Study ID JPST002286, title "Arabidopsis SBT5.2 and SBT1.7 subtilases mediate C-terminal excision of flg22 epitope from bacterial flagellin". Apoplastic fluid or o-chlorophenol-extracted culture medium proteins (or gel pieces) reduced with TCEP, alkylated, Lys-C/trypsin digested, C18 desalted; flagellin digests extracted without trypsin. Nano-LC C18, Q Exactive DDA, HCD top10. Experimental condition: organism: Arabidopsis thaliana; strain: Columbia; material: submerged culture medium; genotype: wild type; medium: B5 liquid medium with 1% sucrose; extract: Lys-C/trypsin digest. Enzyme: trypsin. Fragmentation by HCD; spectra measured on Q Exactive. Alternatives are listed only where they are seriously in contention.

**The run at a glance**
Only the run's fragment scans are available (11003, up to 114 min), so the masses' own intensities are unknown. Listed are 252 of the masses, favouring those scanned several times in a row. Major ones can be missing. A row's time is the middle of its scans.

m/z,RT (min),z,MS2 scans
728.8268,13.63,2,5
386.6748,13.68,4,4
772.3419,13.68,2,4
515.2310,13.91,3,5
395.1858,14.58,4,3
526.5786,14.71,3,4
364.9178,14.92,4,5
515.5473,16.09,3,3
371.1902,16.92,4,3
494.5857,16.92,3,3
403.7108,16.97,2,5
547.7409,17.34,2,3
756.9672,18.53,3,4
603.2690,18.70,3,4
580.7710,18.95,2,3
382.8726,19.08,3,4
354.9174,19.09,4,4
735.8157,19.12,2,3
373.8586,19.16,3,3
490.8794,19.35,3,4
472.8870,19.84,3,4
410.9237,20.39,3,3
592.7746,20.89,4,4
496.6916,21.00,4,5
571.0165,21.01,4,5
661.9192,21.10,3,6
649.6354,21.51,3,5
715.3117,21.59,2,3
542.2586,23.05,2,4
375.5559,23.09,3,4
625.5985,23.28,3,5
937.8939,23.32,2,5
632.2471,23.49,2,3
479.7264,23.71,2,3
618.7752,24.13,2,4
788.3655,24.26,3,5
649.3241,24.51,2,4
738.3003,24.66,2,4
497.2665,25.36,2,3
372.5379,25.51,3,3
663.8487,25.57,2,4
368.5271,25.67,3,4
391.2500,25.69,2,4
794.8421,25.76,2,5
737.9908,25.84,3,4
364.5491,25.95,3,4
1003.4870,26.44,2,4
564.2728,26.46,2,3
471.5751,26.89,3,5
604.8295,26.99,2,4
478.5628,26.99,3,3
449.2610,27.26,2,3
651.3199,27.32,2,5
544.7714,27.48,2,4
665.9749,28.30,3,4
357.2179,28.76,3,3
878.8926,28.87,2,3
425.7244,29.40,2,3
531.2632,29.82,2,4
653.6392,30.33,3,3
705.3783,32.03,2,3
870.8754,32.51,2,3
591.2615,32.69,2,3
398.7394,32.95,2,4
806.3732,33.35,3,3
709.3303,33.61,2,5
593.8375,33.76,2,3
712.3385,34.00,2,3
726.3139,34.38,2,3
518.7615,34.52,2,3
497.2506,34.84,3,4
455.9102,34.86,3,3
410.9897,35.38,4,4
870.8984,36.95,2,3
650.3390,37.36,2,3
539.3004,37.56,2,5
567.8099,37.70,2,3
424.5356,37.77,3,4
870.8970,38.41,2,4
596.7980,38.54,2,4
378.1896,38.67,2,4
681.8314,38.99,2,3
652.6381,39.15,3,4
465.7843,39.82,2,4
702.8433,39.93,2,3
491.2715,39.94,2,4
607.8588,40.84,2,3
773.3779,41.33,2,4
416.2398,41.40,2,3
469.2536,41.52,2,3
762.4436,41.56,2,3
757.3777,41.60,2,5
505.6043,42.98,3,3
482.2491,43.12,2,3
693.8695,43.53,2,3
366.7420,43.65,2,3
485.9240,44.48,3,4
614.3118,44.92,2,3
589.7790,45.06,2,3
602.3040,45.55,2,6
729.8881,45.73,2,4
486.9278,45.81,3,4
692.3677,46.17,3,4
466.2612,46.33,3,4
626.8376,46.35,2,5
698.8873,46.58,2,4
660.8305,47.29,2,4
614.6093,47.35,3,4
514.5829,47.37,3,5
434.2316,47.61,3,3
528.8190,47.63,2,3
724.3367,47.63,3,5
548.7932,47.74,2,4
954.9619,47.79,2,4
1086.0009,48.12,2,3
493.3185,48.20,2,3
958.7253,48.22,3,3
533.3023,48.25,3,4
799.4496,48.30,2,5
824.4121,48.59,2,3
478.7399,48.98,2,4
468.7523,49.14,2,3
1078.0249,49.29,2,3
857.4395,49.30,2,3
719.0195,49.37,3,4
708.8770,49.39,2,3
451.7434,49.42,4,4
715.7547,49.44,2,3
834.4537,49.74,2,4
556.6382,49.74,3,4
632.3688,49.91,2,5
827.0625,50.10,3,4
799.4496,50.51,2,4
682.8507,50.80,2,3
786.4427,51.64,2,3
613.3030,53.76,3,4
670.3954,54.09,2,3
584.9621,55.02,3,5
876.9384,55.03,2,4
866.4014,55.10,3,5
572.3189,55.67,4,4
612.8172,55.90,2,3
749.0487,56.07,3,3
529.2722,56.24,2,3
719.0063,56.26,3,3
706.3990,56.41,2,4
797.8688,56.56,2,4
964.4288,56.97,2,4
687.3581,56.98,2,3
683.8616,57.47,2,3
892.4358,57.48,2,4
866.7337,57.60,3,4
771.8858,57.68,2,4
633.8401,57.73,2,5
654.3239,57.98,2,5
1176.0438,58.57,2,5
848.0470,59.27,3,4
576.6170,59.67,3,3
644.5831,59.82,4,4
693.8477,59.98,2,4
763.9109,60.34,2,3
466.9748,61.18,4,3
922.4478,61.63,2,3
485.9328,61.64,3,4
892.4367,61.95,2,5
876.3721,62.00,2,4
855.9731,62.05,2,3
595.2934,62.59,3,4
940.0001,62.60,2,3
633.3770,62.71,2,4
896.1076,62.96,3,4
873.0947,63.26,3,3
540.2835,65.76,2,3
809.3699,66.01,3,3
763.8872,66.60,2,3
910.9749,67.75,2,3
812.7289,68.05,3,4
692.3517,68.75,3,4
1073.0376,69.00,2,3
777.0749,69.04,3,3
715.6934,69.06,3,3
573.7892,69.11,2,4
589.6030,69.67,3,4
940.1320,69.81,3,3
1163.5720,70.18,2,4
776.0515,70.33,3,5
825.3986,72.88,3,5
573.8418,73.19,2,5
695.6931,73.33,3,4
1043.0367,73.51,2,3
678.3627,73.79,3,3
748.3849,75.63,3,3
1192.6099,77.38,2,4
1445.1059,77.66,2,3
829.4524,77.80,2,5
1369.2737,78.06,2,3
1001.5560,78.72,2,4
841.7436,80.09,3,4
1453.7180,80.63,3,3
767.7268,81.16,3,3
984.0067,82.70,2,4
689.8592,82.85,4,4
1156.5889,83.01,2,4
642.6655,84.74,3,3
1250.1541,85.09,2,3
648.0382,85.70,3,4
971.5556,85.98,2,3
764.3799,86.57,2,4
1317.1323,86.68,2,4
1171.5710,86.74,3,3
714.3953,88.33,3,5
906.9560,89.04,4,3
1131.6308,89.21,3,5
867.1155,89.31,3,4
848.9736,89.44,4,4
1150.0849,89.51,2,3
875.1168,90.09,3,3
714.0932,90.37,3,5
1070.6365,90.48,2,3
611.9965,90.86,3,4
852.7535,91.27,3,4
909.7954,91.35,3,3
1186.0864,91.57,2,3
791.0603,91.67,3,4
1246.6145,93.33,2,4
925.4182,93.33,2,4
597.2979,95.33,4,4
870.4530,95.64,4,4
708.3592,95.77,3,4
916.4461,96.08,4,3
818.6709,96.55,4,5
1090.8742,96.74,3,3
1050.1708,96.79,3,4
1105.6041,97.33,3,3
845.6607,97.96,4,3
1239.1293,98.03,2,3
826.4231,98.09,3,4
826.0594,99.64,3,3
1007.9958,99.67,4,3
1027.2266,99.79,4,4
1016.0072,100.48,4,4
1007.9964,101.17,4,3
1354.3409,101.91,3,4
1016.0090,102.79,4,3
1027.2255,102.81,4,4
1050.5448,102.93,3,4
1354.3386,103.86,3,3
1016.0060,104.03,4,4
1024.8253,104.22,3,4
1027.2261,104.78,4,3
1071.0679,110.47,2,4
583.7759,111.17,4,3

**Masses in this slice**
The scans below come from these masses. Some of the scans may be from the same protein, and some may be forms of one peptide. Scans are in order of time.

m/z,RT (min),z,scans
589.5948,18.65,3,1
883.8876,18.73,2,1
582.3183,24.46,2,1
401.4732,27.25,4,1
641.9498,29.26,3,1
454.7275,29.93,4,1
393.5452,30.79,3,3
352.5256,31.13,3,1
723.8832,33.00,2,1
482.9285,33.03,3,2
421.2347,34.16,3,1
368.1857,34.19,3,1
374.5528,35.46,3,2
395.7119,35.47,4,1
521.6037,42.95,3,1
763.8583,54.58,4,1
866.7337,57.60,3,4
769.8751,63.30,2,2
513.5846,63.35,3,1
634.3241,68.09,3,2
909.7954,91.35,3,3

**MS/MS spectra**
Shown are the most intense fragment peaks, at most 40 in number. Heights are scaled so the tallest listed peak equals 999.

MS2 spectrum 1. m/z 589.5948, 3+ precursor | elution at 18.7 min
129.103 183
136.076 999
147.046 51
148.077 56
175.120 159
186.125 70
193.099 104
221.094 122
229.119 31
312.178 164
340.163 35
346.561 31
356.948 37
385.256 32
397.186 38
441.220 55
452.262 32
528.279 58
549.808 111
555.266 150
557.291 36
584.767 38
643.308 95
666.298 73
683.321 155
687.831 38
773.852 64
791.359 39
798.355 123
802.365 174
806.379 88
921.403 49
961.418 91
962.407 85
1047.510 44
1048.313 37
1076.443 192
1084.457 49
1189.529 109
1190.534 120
Best match: YGGDGKLDYDQNEHR
Conf.: 0.99
Lower-ranked matches: none close
From: Alpha-amylase 1 (AMY1, Q8VZ56, Arabidopsis thaliana)
Peak identities: 175.120 (y(1)), 312.178 (y(2)), 441.220 (y(3)), 555.266 (y(4)), 683.321 (y(5)), 798.355 (y(6)), 961.418 (y(7)), 1076.443 (y(8)), 1189.529 (y(9)), 687.831 (y(11)^2), 773.852 (y(13)^2), 802.365 (y(14)^2), 221.094 (b(2)), 806.379 (b(8)), 1084.457 (b(10)), 148.077 (y(2)-17^2), 666.298 (y(5)-17), 193.099 (a(2)), 186.125 (int. GK), 229.119 (int. LD), 136.076 (Imm-Y), 1190.534 (y(9) isotope)

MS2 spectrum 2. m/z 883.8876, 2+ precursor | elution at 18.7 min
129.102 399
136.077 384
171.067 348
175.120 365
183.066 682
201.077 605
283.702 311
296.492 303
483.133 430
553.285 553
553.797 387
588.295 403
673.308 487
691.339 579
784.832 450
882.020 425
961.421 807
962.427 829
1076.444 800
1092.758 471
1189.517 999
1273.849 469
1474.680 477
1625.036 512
The same neutral mass as scan 1, in a different charge state and at about the same time. Shared peaks include scan 1's y(1), y(7), y(8) and y(9).
Best match: YGGDGKLDYDQNEHR
Conf.: 0.90
Lower-ranked matches: none close
From: Alpha-amylase 1 (AMY1, Q8VZ56, Arabidopsis thaliana)
Peak identities: 175.120 (y(1)), 961.421 (y(7)), 1076.444 (y(8)), 1189.517 (y(9)), 691.339 (b(7)), 136.077 (Imm-Y), 962.427 (y(7) isotope)

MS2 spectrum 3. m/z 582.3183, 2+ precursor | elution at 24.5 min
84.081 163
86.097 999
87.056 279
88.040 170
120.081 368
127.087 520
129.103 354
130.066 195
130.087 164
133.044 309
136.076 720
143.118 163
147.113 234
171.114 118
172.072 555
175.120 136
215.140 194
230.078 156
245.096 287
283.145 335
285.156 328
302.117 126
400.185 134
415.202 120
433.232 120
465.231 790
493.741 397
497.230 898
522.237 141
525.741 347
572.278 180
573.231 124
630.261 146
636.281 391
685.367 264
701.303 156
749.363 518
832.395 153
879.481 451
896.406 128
Best match: NGIGSTSSVTIK
Conf.: 0.90
Lower-ranked matches: none close
From: Alpha-amylase 1 (AMY1, Q8VZ56, Arabidopsis thaliana)
Peak identities: 147.113 (y(1)), 879.481 (y(9)), 172.072 (b(2)), 285.156 (b(3)), 129.103 (y(1)-18), 130.087 (y(1)-17), 87.056 (a(1)), 84.081 (Imm-K-17), 86.097 (Imm-L/I)

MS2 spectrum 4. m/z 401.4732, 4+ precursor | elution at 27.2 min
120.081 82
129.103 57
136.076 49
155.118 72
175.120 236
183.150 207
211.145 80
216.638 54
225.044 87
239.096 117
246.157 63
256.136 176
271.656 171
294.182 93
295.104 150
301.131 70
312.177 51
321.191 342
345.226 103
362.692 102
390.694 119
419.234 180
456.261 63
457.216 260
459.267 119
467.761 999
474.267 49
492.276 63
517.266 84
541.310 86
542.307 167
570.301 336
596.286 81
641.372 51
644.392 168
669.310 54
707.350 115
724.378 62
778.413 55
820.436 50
Best match: GAGRDIVPLYETRR
Conf.: 0.99
Lower-ranked matches: none close
From: Early nodulin-like protein 19 (ENODL19, Q9STZ8, Arabidopsis thaliana)
Peak identities: 175.120 (y(1)), 216.638 (y(3)^2), 724.378 (y(5)), 362.692 (y(5)^2), 419.234 (y(6)^2), 467.761 (y(7)^2), 312.177 (y(7)^3), 492.276 (y(12)^3), 457.216 (b(5)), 570.301 (b(6)), 707.350 (y(5)-17), 820.436 (y(6)-17), 542.307 (a(6)), 183.150 (int. PL-28), 211.145 (int. PL), 136.076 (Imm-Y)

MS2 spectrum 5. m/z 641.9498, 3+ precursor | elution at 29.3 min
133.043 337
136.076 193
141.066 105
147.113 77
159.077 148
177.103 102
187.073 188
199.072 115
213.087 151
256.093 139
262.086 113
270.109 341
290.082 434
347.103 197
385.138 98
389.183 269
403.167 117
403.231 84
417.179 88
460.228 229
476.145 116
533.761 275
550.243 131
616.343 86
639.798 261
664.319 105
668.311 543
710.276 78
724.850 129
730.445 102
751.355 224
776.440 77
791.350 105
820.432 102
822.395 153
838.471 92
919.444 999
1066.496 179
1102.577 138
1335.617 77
Best match: GEC(cam)EIGPDFPASSC(cam)NRK
Conf.: 0.99
Lower-ranked matches: none close
From: Subtilisin-like protease SBT1.4 (SBT1.4, Q9LVJ1, Arabidopsis thaliana)
Peak identities: 147.113 (y(1)), 664.319 (y(5)), 751.355 (y(6)), 822.395 (y(7)), 919.444 (y(8)), 460.228 (y(8)^2), 533.761 (y(9)^2), 639.798 (y(11)^2), 1335.617 (y(12)), 668.311 (y(12)^2), 724.850 (y(13)^2), 187.073 (b(2)), 347.103 (b(3)), 476.145 (b(4)), 159.077 (a(2)), 213.087 (int. PD), 262.086 (int. EC(cam)-28), 270.109 (int. GPD), 290.082 (int. EC(cam)), 403.167 (int. C(cam)EI), 417.179 (int. GPDF), 133.043 (Imm-C(cam))

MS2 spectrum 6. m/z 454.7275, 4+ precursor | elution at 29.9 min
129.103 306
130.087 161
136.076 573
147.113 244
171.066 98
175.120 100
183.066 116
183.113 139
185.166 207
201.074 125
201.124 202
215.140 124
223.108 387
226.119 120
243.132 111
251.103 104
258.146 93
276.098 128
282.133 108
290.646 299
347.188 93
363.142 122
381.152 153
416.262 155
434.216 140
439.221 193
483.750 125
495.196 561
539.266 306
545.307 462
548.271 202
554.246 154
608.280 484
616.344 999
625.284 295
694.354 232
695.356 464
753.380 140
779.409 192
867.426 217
Best match: DQHNILEVNKADYEK
Conf.: 0.99
Lower-ranked matches: none close
From: Early nodulin-like protein 19 (ENODL19, Q9STZ8, Arabidopsis thaliana)
Peak identities: 147.113 (y(1)), 439.221 (y(3)), 554.246 (y(4)), 625.284 (y(5)), 753.380 (y(6)), 867.426 (y(7)), 434.216 (y(7)^2), 483.750 (y(8)^2), 548.271 (y(9)^2), 381.152 (b(3)), 495.196 (b(4)), 608.280 (b(5)), 129.103 (y(1)-18), 130.087 (y(1)-17), 258.146 (y(2)-18), 539.266 (y(9)-18^2), 363.142 (b(3)-18), 215.140 (int. LE-28), 243.132 (int. LE), 136.076 (Imm-Y)

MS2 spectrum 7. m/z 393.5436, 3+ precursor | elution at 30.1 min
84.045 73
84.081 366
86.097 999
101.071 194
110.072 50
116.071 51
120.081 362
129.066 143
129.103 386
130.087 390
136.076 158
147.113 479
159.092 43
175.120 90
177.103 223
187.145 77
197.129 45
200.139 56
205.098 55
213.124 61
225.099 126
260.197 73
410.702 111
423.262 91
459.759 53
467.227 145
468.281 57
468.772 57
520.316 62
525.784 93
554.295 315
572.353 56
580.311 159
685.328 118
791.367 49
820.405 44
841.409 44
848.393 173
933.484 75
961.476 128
Best match: AGDQIRDYIK
Conf.: 0.99
Lower-ranked matches: none close
From: Subtilisin-like protease SBT1.4 (SBT1.4, Q9LVJ1, Arabidopsis thaliana)
Peak identities: 147.113 (y(1)), 260.197 (y(2)), 423.262 (y(3)), 525.784 (y(8)^2), 554.295 (y(9)^2), 129.066 (b(2)), 129.103 (y(1)-18), 130.087 (y(1)-17), 459.759 (y(7)-17^2), 467.227 (b(5)-18), 101.071 (a(2)), 84.045 (Imm-Q-17), 84.081 (Imm-K-17), 86.097 (Imm-L/I), 136.076 (Imm-Y)

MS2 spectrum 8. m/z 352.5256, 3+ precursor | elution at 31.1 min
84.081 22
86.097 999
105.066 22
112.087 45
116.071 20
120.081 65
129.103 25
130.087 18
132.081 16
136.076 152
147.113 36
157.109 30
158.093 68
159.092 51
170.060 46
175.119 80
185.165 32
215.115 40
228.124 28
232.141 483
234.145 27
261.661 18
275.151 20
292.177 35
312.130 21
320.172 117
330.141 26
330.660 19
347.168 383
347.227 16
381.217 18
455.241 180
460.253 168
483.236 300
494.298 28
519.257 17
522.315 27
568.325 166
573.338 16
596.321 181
Best match: RYYLLDGR
Conf.: 0.99
Lower-ranked matches: none close
From: Early nodulin-like protein 19 (ENODL19, Q9STZ8, Arabidopsis thaliana)
Peak identities: 175.119 (y(1)), 232.141 (y(2)), 347.168 (y(3)), 460.253 (y(4)), 573.338 (y(5)), 320.172 (b(2)), 483.236 (b(3)), 596.321 (b(4)), 157.109 (y(1)-18), 158.093 (y(1)-17), 215.115 (y(2)-17), 330.141 (y(3)-17), 292.177 (a(2)), 455.241 (a(3)), 568.325 (a(4)), 86.097 (Imm-L/I), 112.087 (Imm-R-17), 136.076 (Imm-Y)

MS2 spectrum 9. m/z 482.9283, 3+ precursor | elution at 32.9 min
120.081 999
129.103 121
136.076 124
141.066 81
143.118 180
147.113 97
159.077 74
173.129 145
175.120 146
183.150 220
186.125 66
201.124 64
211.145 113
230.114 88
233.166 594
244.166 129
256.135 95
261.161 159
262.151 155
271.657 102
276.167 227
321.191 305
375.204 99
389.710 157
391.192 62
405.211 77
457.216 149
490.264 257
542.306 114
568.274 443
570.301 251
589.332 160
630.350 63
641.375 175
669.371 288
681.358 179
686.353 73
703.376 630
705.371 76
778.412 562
Against scan 4, this peptide measures about 156.10 Da lighter. Recurring here: that scan's b(5), b(6) and y(1). Moved by the same mass, divided by the ion's charge: scan 4's y(5) to 568.274 (y(4) here), y(7)^2 to 389.710 (y(6)^2 here).
Best match: GAGRDIVPLYETR
Conf.: 0.99
Lower-ranked matches: none close
From: Early nodulin-like protein 19 (ENODL19, Q9STZ8, Arabidopsis thaliana)
Peak identities: 175.120 (y(1)), 276.167 (y(2)), 405.211 (y(3)), 568.274 (y(4)), 681.358 (y(5)), 778.412 (y(6)), 389.710 (y(6)^2), 457.216 (b(5)), 570.301 (b(6)), 669.371 (b(7)), 375.204 (b(8)-17^2), 542.306 (a(6)), 641.375 (a(7)), 136.076 (Imm-Y)
Probable co-eluting peptide: FLNVVESR (2+, m/z 482.27): 261.161 (b(2)), 262.151 (y(2)), 391.192 (y(3)), 490.264 (y(4)), 589.332 (y(5)), 703.376 (y(6))

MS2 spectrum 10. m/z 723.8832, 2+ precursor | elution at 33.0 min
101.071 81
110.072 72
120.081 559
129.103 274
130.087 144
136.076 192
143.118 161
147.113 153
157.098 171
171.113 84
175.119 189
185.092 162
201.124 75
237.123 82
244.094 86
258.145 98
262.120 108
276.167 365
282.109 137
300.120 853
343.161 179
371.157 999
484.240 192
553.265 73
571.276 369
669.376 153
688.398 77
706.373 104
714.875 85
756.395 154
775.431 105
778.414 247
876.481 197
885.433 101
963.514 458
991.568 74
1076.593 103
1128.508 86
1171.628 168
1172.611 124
Same neutral mass as scan 9, at another charge and at about the same time. The peaks in common include scan 9's b(7), y(1), y(2) and y(6).
Best match: GAGRDIVPLYETR
Conf.: 0.90
Lower-ranked matches: none close
From: Early nodulin-like protein 19 (ENODL19, Q9STZ8, Arabidopsis thaliana)
Peak identities: 175.119 (y(1)), 276.167 (y(2)), 778.414 (y(6)), 669.376 (b(7)), 1171.628 (b(11)), 553.265 (b(6)-17), 101.071 (a(2)), 714.875 (precursor-18^2), 136.076 (Imm-Y)

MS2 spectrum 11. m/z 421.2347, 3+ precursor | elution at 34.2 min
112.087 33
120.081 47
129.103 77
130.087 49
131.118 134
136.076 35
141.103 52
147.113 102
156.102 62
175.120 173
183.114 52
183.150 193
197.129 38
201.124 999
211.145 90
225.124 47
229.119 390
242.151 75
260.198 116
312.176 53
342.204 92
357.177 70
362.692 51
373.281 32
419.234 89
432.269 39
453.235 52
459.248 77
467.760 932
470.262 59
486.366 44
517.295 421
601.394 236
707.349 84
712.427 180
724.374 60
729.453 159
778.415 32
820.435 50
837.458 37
Relative to scan 4, this peptide measures about 341.18 Da lighter. Recurring here: that scan's y(1), y(5), y(5)^2, y(6)^2, y(7)^2 and y(7)^3. Shifted by that mass: that scan's b(6) to 229.119 (b(2) here).
Best match: DIVPLYETRR
Conf.: 0.99
Lower-ranked matches: none close
From: Early nodulin-like protein 19 (ENODL19, Q9STZ8, Arabidopsis thaliana)
Peak identities: 175.120 (y(1)), 432.269 (y(3)), 724.374 (y(5)), 362.692 (y(5)^2), 837.458 (y(6)), 419.234 (y(6)^2), 467.760 (y(7)^2), 312.176 (y(7)^3), 517.295 (y(8)^2), 229.119 (b(2)), 707.349 (y(5)-17), 820.435 (y(6)-17), 459.248 (y(7)-17^2), 201.124 (a(2)), 183.150 (int. PL-28), 197.129 (int. VP), 211.145 (int. PL), 112.087 (Imm-R-17), 136.076 (Imm-Y)
Probable co-eluting peptide: LQDLIIK (2+, m/z 421.77): 147.113 (y(1)), 242.151 (b(2)), 260.198 (y(2)), 357.177 (b(3)), 373.281 (y(3)), 470.262 (b(4)), 486.366 (y(4)), 601.394 (y(5)), 729.453 (y(6))

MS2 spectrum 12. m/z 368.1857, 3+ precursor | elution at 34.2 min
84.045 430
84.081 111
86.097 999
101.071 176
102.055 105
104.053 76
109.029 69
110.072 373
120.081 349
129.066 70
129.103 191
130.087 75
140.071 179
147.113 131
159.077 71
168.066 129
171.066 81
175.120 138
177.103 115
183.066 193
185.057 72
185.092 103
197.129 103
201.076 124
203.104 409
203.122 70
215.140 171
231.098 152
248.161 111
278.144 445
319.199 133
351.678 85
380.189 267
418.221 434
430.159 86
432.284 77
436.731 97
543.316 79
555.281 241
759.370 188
Best match: TEIGFHGWR
Conf.: 0.99
Lower-ranked matches: none close
From: Alpha-amylase 1 (AMY1, Q8VZ56, Arabidopsis thaliana)
Peak identities: 175.120 (y(1)), 418.221 (y(3)), 555.281 (y(4)), 278.144 (y(4)^2), 351.678 (y(5)^2), 759.370 (y(6)), 380.189 (y(6)^2), 436.731 (y(7)^2), 231.098 (b(2)), 203.104 (a(2)), 84.045 (Imm-E-18), 86.097 (Imm-L/I), 102.055 (Imm-E), 110.072 (Imm-H), 120.081 (Imm-F)

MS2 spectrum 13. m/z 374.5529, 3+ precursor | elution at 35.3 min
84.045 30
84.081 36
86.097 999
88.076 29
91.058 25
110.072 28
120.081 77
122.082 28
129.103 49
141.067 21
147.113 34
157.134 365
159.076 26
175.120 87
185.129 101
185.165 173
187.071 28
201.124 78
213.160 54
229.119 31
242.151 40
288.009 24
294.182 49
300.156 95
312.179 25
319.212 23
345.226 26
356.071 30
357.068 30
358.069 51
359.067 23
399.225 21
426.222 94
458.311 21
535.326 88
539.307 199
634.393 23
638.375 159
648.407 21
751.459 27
Best match: ALADIVINHR
Conf.: 0.99
Lower-ranked matches: none close
From: Alpha-amylase 1 (AMY1, Q8VZ56, Arabidopsis thaliana)
Peak identities: 175.120 (y(1)), 312.179 (y(2)), 426.222 (y(3)), 539.307 (y(4)), 638.375 (y(5)), 751.459 (y(6)), 185.129 (b(2)), 157.134 (a(2)), 159.076 (int. AD-28), 185.165 (int. IV-28), 187.071 (int. AD), 201.124 (int. DI-28), 213.160 (int. IV), 229.119 (int. DI), 300.156 (int. LAD), 399.225 (int. ADIV), 86.097 (Imm-L/I), 110.072 (Imm-H)

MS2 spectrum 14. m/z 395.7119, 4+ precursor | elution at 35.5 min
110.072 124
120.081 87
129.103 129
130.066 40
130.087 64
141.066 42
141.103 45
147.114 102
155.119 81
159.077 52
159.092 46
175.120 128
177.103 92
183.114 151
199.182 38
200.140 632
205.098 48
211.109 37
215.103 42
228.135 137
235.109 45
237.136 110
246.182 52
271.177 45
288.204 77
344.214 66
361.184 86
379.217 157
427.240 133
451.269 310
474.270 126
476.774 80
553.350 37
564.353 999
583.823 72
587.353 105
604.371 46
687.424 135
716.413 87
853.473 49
Best match: LNGEDVVHYAHVVK
Conf.: 0.99
Lower-ranked matches: none close
From: LysM domain-containing GPI-anchored protein 2 (LYM2, O23006, Arabidopsis thaliana)
Peak identities: 147.114 (y(1)), 246.182 (y(2)), 553.350 (y(5)), 716.413 (y(6)), 853.473 (y(7)), 427.240 (y(7)^2), 476.774 (y(8)^2), 583.823 (y(10)^2), 228.135 (b(2)), 129.103 (y(1)-18), 130.087 (y(1)-17), 211.109 (b(2)-17), 200.140 (a(2)), 110.072 (Imm-H)

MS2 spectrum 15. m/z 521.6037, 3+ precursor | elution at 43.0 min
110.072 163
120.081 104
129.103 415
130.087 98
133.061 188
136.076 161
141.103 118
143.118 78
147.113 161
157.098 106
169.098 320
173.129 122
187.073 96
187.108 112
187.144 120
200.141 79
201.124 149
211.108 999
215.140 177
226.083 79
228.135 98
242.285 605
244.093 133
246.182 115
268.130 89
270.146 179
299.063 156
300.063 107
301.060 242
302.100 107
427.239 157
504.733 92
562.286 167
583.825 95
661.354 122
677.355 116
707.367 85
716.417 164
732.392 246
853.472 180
Relative to scan 14, the neutral mass is about 17.03 Da lighter. The peaks in common include that scan's y(1), y(2), y(6), y(7), y(7)^2 and y(10)^2. Shifted by that mass: that scan's b(2) to 211.108.
Best match: LN(-nh3)GEDVVHYAHVVK
Conf.: 0.70
Lower-ranked matches: none close
From: LysM domain-containing GPI-anchored protein 2 (LYM2, O23006, Arabidopsis thaliana), if the peptide is right
Peak identities: 147.113 (y(1)), 246.182 (y(2)), 173.129 (y(3)^2), 716.417 (y(6)), 853.472 (y(7)), 427.239 (y(7)^2), 583.825 (y(10)^2), 211.108 (b(2)), 268.130 (b(3)), 129.103 (y(1)-18), 130.087 (y(1)-17), 302.100 (int. GED), 110.072 (Imm-H), 136.076 (Imm-Y)

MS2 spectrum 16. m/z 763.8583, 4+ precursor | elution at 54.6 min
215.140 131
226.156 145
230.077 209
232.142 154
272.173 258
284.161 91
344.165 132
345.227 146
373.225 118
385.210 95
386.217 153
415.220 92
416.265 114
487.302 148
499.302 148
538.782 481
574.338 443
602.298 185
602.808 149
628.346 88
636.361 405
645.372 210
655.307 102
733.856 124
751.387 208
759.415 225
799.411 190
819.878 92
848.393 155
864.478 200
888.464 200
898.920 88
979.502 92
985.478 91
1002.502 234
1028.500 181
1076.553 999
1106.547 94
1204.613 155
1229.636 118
Best match: NDPKFPGTGNLDTGGDFDGAPDIDHLNPR
Conf.: 0.99
Lower-ranked matches: none close
From: Alpha-amylase 1 (AMY1, Q8VZ56, Arabidopsis thaliana)
Peak identities: 272.173 (y(2)), 386.217 (y(3)), 499.302 (y(4)), 636.361 (y(5)), 751.387 (y(6)), 864.478 (y(7)), 979.502 (y(8)), 1076.553 (y(9)), 538.782 (y(9)^2), 1204.613 (y(11)), 602.808 (y(11)^2), 733.856 (y(13)^2), 819.878 (y(15)^2), 848.393 (y(16)^2), 898.920 (y(17)^2), 230.077 (b(2)), 602.298 (b(5)), 226.156 (int. PK), 373.225 (int. PKF), 628.346 (int. PKFPGT)

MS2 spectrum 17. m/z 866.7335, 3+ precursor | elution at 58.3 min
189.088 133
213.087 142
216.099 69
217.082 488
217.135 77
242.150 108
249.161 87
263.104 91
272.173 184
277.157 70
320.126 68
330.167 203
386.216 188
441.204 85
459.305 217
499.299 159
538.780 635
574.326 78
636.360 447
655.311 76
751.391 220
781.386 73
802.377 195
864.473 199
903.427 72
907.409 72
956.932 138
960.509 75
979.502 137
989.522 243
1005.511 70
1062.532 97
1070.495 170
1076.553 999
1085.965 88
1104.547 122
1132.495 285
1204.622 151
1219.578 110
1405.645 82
Against scan 16, the neutral mass is about 454.23 Da lighter. Recurring here: scan 16's y(4), y(5), y(6), y(7), y(8), y(9), y(9)^2 and y(11).
Best match: FPGTGNLDTGGDFDGAPDIDHLNPR
Conf.: 0.99
Lower-ranked matches: none close
From: Alpha-amylase 1 (AMY1, Q8VZ56, Arabidopsis thaliana)
Peak identities: 272.173 (y(2)), 386.216 (y(3)), 499.299 (y(4)), 636.360 (y(5)), 751.391 (y(6)), 864.473 (y(7)), 979.502 (y(8)), 1076.553 (y(9)), 538.780 (y(9)^2), 1204.622 (y(11)), 802.377 (b(8)), 903.427 (b(9)), 1132.495 (b(12)), 217.135 (a(2)), 189.088 (int. DT-28), 213.087 (int. PD), 216.099 (int. GTG), 217.082 (int. DT), 263.104 (int. DF), 320.126 (int. GDF), 330.167 (int. LDT)

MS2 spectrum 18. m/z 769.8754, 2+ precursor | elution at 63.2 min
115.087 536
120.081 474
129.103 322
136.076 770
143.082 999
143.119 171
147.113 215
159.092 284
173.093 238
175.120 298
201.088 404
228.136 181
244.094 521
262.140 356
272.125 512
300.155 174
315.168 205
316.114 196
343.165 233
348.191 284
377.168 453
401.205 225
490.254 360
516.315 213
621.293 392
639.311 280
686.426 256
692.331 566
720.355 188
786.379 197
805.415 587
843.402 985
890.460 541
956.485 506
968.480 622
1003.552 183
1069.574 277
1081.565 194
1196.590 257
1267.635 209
Best match: AAEADLYLAMIDDK
Conf.: 0.99
Lower-ranked matches: none close
From: Alpha-amylase 1 (AMY1, Q8VZ56, Arabidopsis thaliana)
Peak identities: 147.113 (y(1)), 262.140 (y(2)), 377.168 (y(3)), 490.254 (y(4)), 621.293 (y(5)), 692.331 (y(6)), 805.415 (y(7)), 968.480 (y(8)), 1081.565 (y(9)), 1196.590 (y(10)), 1267.635 (y(11)), 143.082 (b(2)), 272.125 (b(3)), 343.165 (b(4)), 129.103 (y(1)-18), 115.087 (a(2)), 315.168 (a(4)), 173.093 (int. AE-28), 201.088 (int. AE), 300.155 (int. ADL), 316.114 (int. EAD), 348.191 (int. YLA), 136.076 (Imm-Y)

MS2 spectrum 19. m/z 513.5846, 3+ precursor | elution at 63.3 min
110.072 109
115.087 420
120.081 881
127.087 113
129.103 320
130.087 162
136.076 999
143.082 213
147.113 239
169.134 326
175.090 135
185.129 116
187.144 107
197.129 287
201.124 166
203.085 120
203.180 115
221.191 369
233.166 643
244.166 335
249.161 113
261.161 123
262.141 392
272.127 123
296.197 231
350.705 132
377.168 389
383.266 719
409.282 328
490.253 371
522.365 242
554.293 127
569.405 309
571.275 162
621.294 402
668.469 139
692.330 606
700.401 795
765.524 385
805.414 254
Same neutral mass as scan 18, in a different charge state and at about the same time. Recurring here: scan 18's b(3), y(1), y(2), y(3), y(4), y(5), y(6) and y(7).
Best match: AAEADLYLAMIDDK
Conf.: 0.99
Lower-ranked matches: none close
From: Alpha-amylase 1 (AMY1, Q8VZ56, Arabidopsis thaliana)
Peak identities: 147.113 (y(1)), 262.141 (y(2)), 377.168 (y(3)), 490.253 (y(4)), 621.294 (y(5)), 692.330 (y(6)), 805.414 (y(7)), 143.082 (b(2)), 272.127 (b(3)), 571.275 (b(6)), 129.103 (y(1)-18), 130.087 (y(1)-17), 115.087 (a(2)), 136.076 (Imm-Y)

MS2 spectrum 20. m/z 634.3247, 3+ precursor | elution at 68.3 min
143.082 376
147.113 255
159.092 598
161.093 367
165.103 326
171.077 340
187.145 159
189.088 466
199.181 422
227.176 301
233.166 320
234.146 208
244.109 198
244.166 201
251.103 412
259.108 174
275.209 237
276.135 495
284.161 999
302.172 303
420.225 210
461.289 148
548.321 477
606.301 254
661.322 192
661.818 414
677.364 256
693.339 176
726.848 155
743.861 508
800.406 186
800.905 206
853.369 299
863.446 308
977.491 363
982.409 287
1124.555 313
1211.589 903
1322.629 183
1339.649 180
Best match: STLLFQSFNWESWKK
Conf.: 0.99
Lower-ranked matches: none close
From: Alpha-amylase 1 (AMY1, Q8VZ56, Arabidopsis thaliana)
Peak identities: 147.113 (y(1)), 275.209 (y(2)), 461.289 (y(3)), 548.321 (y(4)), 677.364 (y(5)), 863.446 (y(6)), 977.491 (y(7)), 1124.555 (y(8)), 1211.589 (y(9)), 606.301 (y(9)^2), 1339.649 (y(10)), 743.861 (y(11)^2), 800.406 (y(12)^2), 189.088 (b(2)), 302.172 (b(3)), 1322.629 (y(10)-17), 661.322 (y(10)-18^2), 661.818 (y(10)-17^2), 171.077 (b(2)-18), 284.161 (b(3)-18), 161.093 (a(2)), 199.181 (int. LL-28), 227.176 (int. LL), 276.135 (int. FQ), 159.092 (Imm-W), 800.905 (y(12)^2 isotope)

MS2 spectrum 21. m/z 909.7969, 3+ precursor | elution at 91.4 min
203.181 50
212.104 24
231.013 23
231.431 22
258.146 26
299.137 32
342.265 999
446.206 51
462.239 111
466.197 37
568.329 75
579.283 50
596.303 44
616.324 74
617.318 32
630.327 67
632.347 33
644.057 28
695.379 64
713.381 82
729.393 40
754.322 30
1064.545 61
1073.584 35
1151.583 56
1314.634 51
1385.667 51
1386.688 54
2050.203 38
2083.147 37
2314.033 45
Best match: QDVGTLVPSNFALAYSGLDFAVWEK
Conf.: 0.90
Lower-ranked matches: none close
From: Alpha-amylase 1 (AMY1, Q8VZ56, Arabidopsis thaliana)
Peak identities: 462.239 (y(3)), 632.347 (y(5)), 1064.545 (y(9)), 1151.583 (y(10)), 1314.634 (y(11)), 1385.667 (y(12)), 713.381 (b(7)), 258.146 (y(2)-18), 596.303 (b(6)-18), 695.379 (b(7)-18), 299.137 (int. PSN), 446.206 (int. PSNF), 630.327 (int. PSNFAL)

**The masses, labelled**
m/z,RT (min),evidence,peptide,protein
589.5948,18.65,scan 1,YGGDGKLDYDQNEHR,AMY1
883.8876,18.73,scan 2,YGGDGKLDYDQNEHR,AMY1
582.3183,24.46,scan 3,NGIGSTSSVTIK,AMY1
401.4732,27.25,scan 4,GAGRDIVPLYETRR,ENODL19
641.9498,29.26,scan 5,GEC(cam)EIGPDFPASSC(cam)NRK,SBT1.4
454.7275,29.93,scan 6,DQHNILEVNKADYEK,ENODL19
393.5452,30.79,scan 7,AGDQIRDYIK,SBT1.4
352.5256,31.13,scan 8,RYYLLDGR,ENODL19
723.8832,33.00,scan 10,GAGRDIVPLYETR,ENODL19
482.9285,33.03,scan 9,GAGRDIVPLYETR,ENODL19
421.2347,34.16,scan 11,DIVPLYETRR,ENODL19
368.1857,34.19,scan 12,TEIGFHGWR,AMY1
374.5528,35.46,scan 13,ALADIVINHR,AMY1
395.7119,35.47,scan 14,LNGEDVVHYAHVVK,LYM2
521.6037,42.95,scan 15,LN(-nh3)GEDVVHYAHVVK (uncertain),"LYM2, if the peptide is right"
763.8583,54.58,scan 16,NDPKFPGTGNLDTGGDFDGAPDIDHLNPR,AMY1
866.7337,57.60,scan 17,FPGTGNLDTGGDFDGAPDIDHLNPR,AMY1
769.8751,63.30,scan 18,AAEADLYLAMIDDK,AMY1
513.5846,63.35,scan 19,AAEADLYLAMIDDK,AMY1
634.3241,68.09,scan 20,STLLFQSFNWESWKK,AMY1
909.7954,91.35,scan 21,QDVGTLVPSNFALAYSGLDFAVWEK,AMY1

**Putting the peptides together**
- Scans 1, 2, 3, 12, 13, 16, 17, 18, 19, 20 and 21: 9 peptides of Alpha-amylase 1 (AMY1, Q8VZ56, Arabidopsis thaliana). These scans cover residues 25-39, 109-118, 151-179, 193-201, 235-249, 364-389 and 398-422 of its 423 residues.
- Scans 4, 6, 8, 9, 10 and 11: 5 peptides of Early nodulin-like protein 19 (ENODL19, Q9STZ8, Arabidopsis thaliana). These scans cover residues 65-79 and 92-112 of its 141 residues.
- Scans 5 and 7: 2 peptides of Subtilisin-like protease SBT1.4 (SBT1.4, Q9LVJ1, Arabidopsis thaliana). These scans cover residues 166-182 and 456-465 of its 777 residues.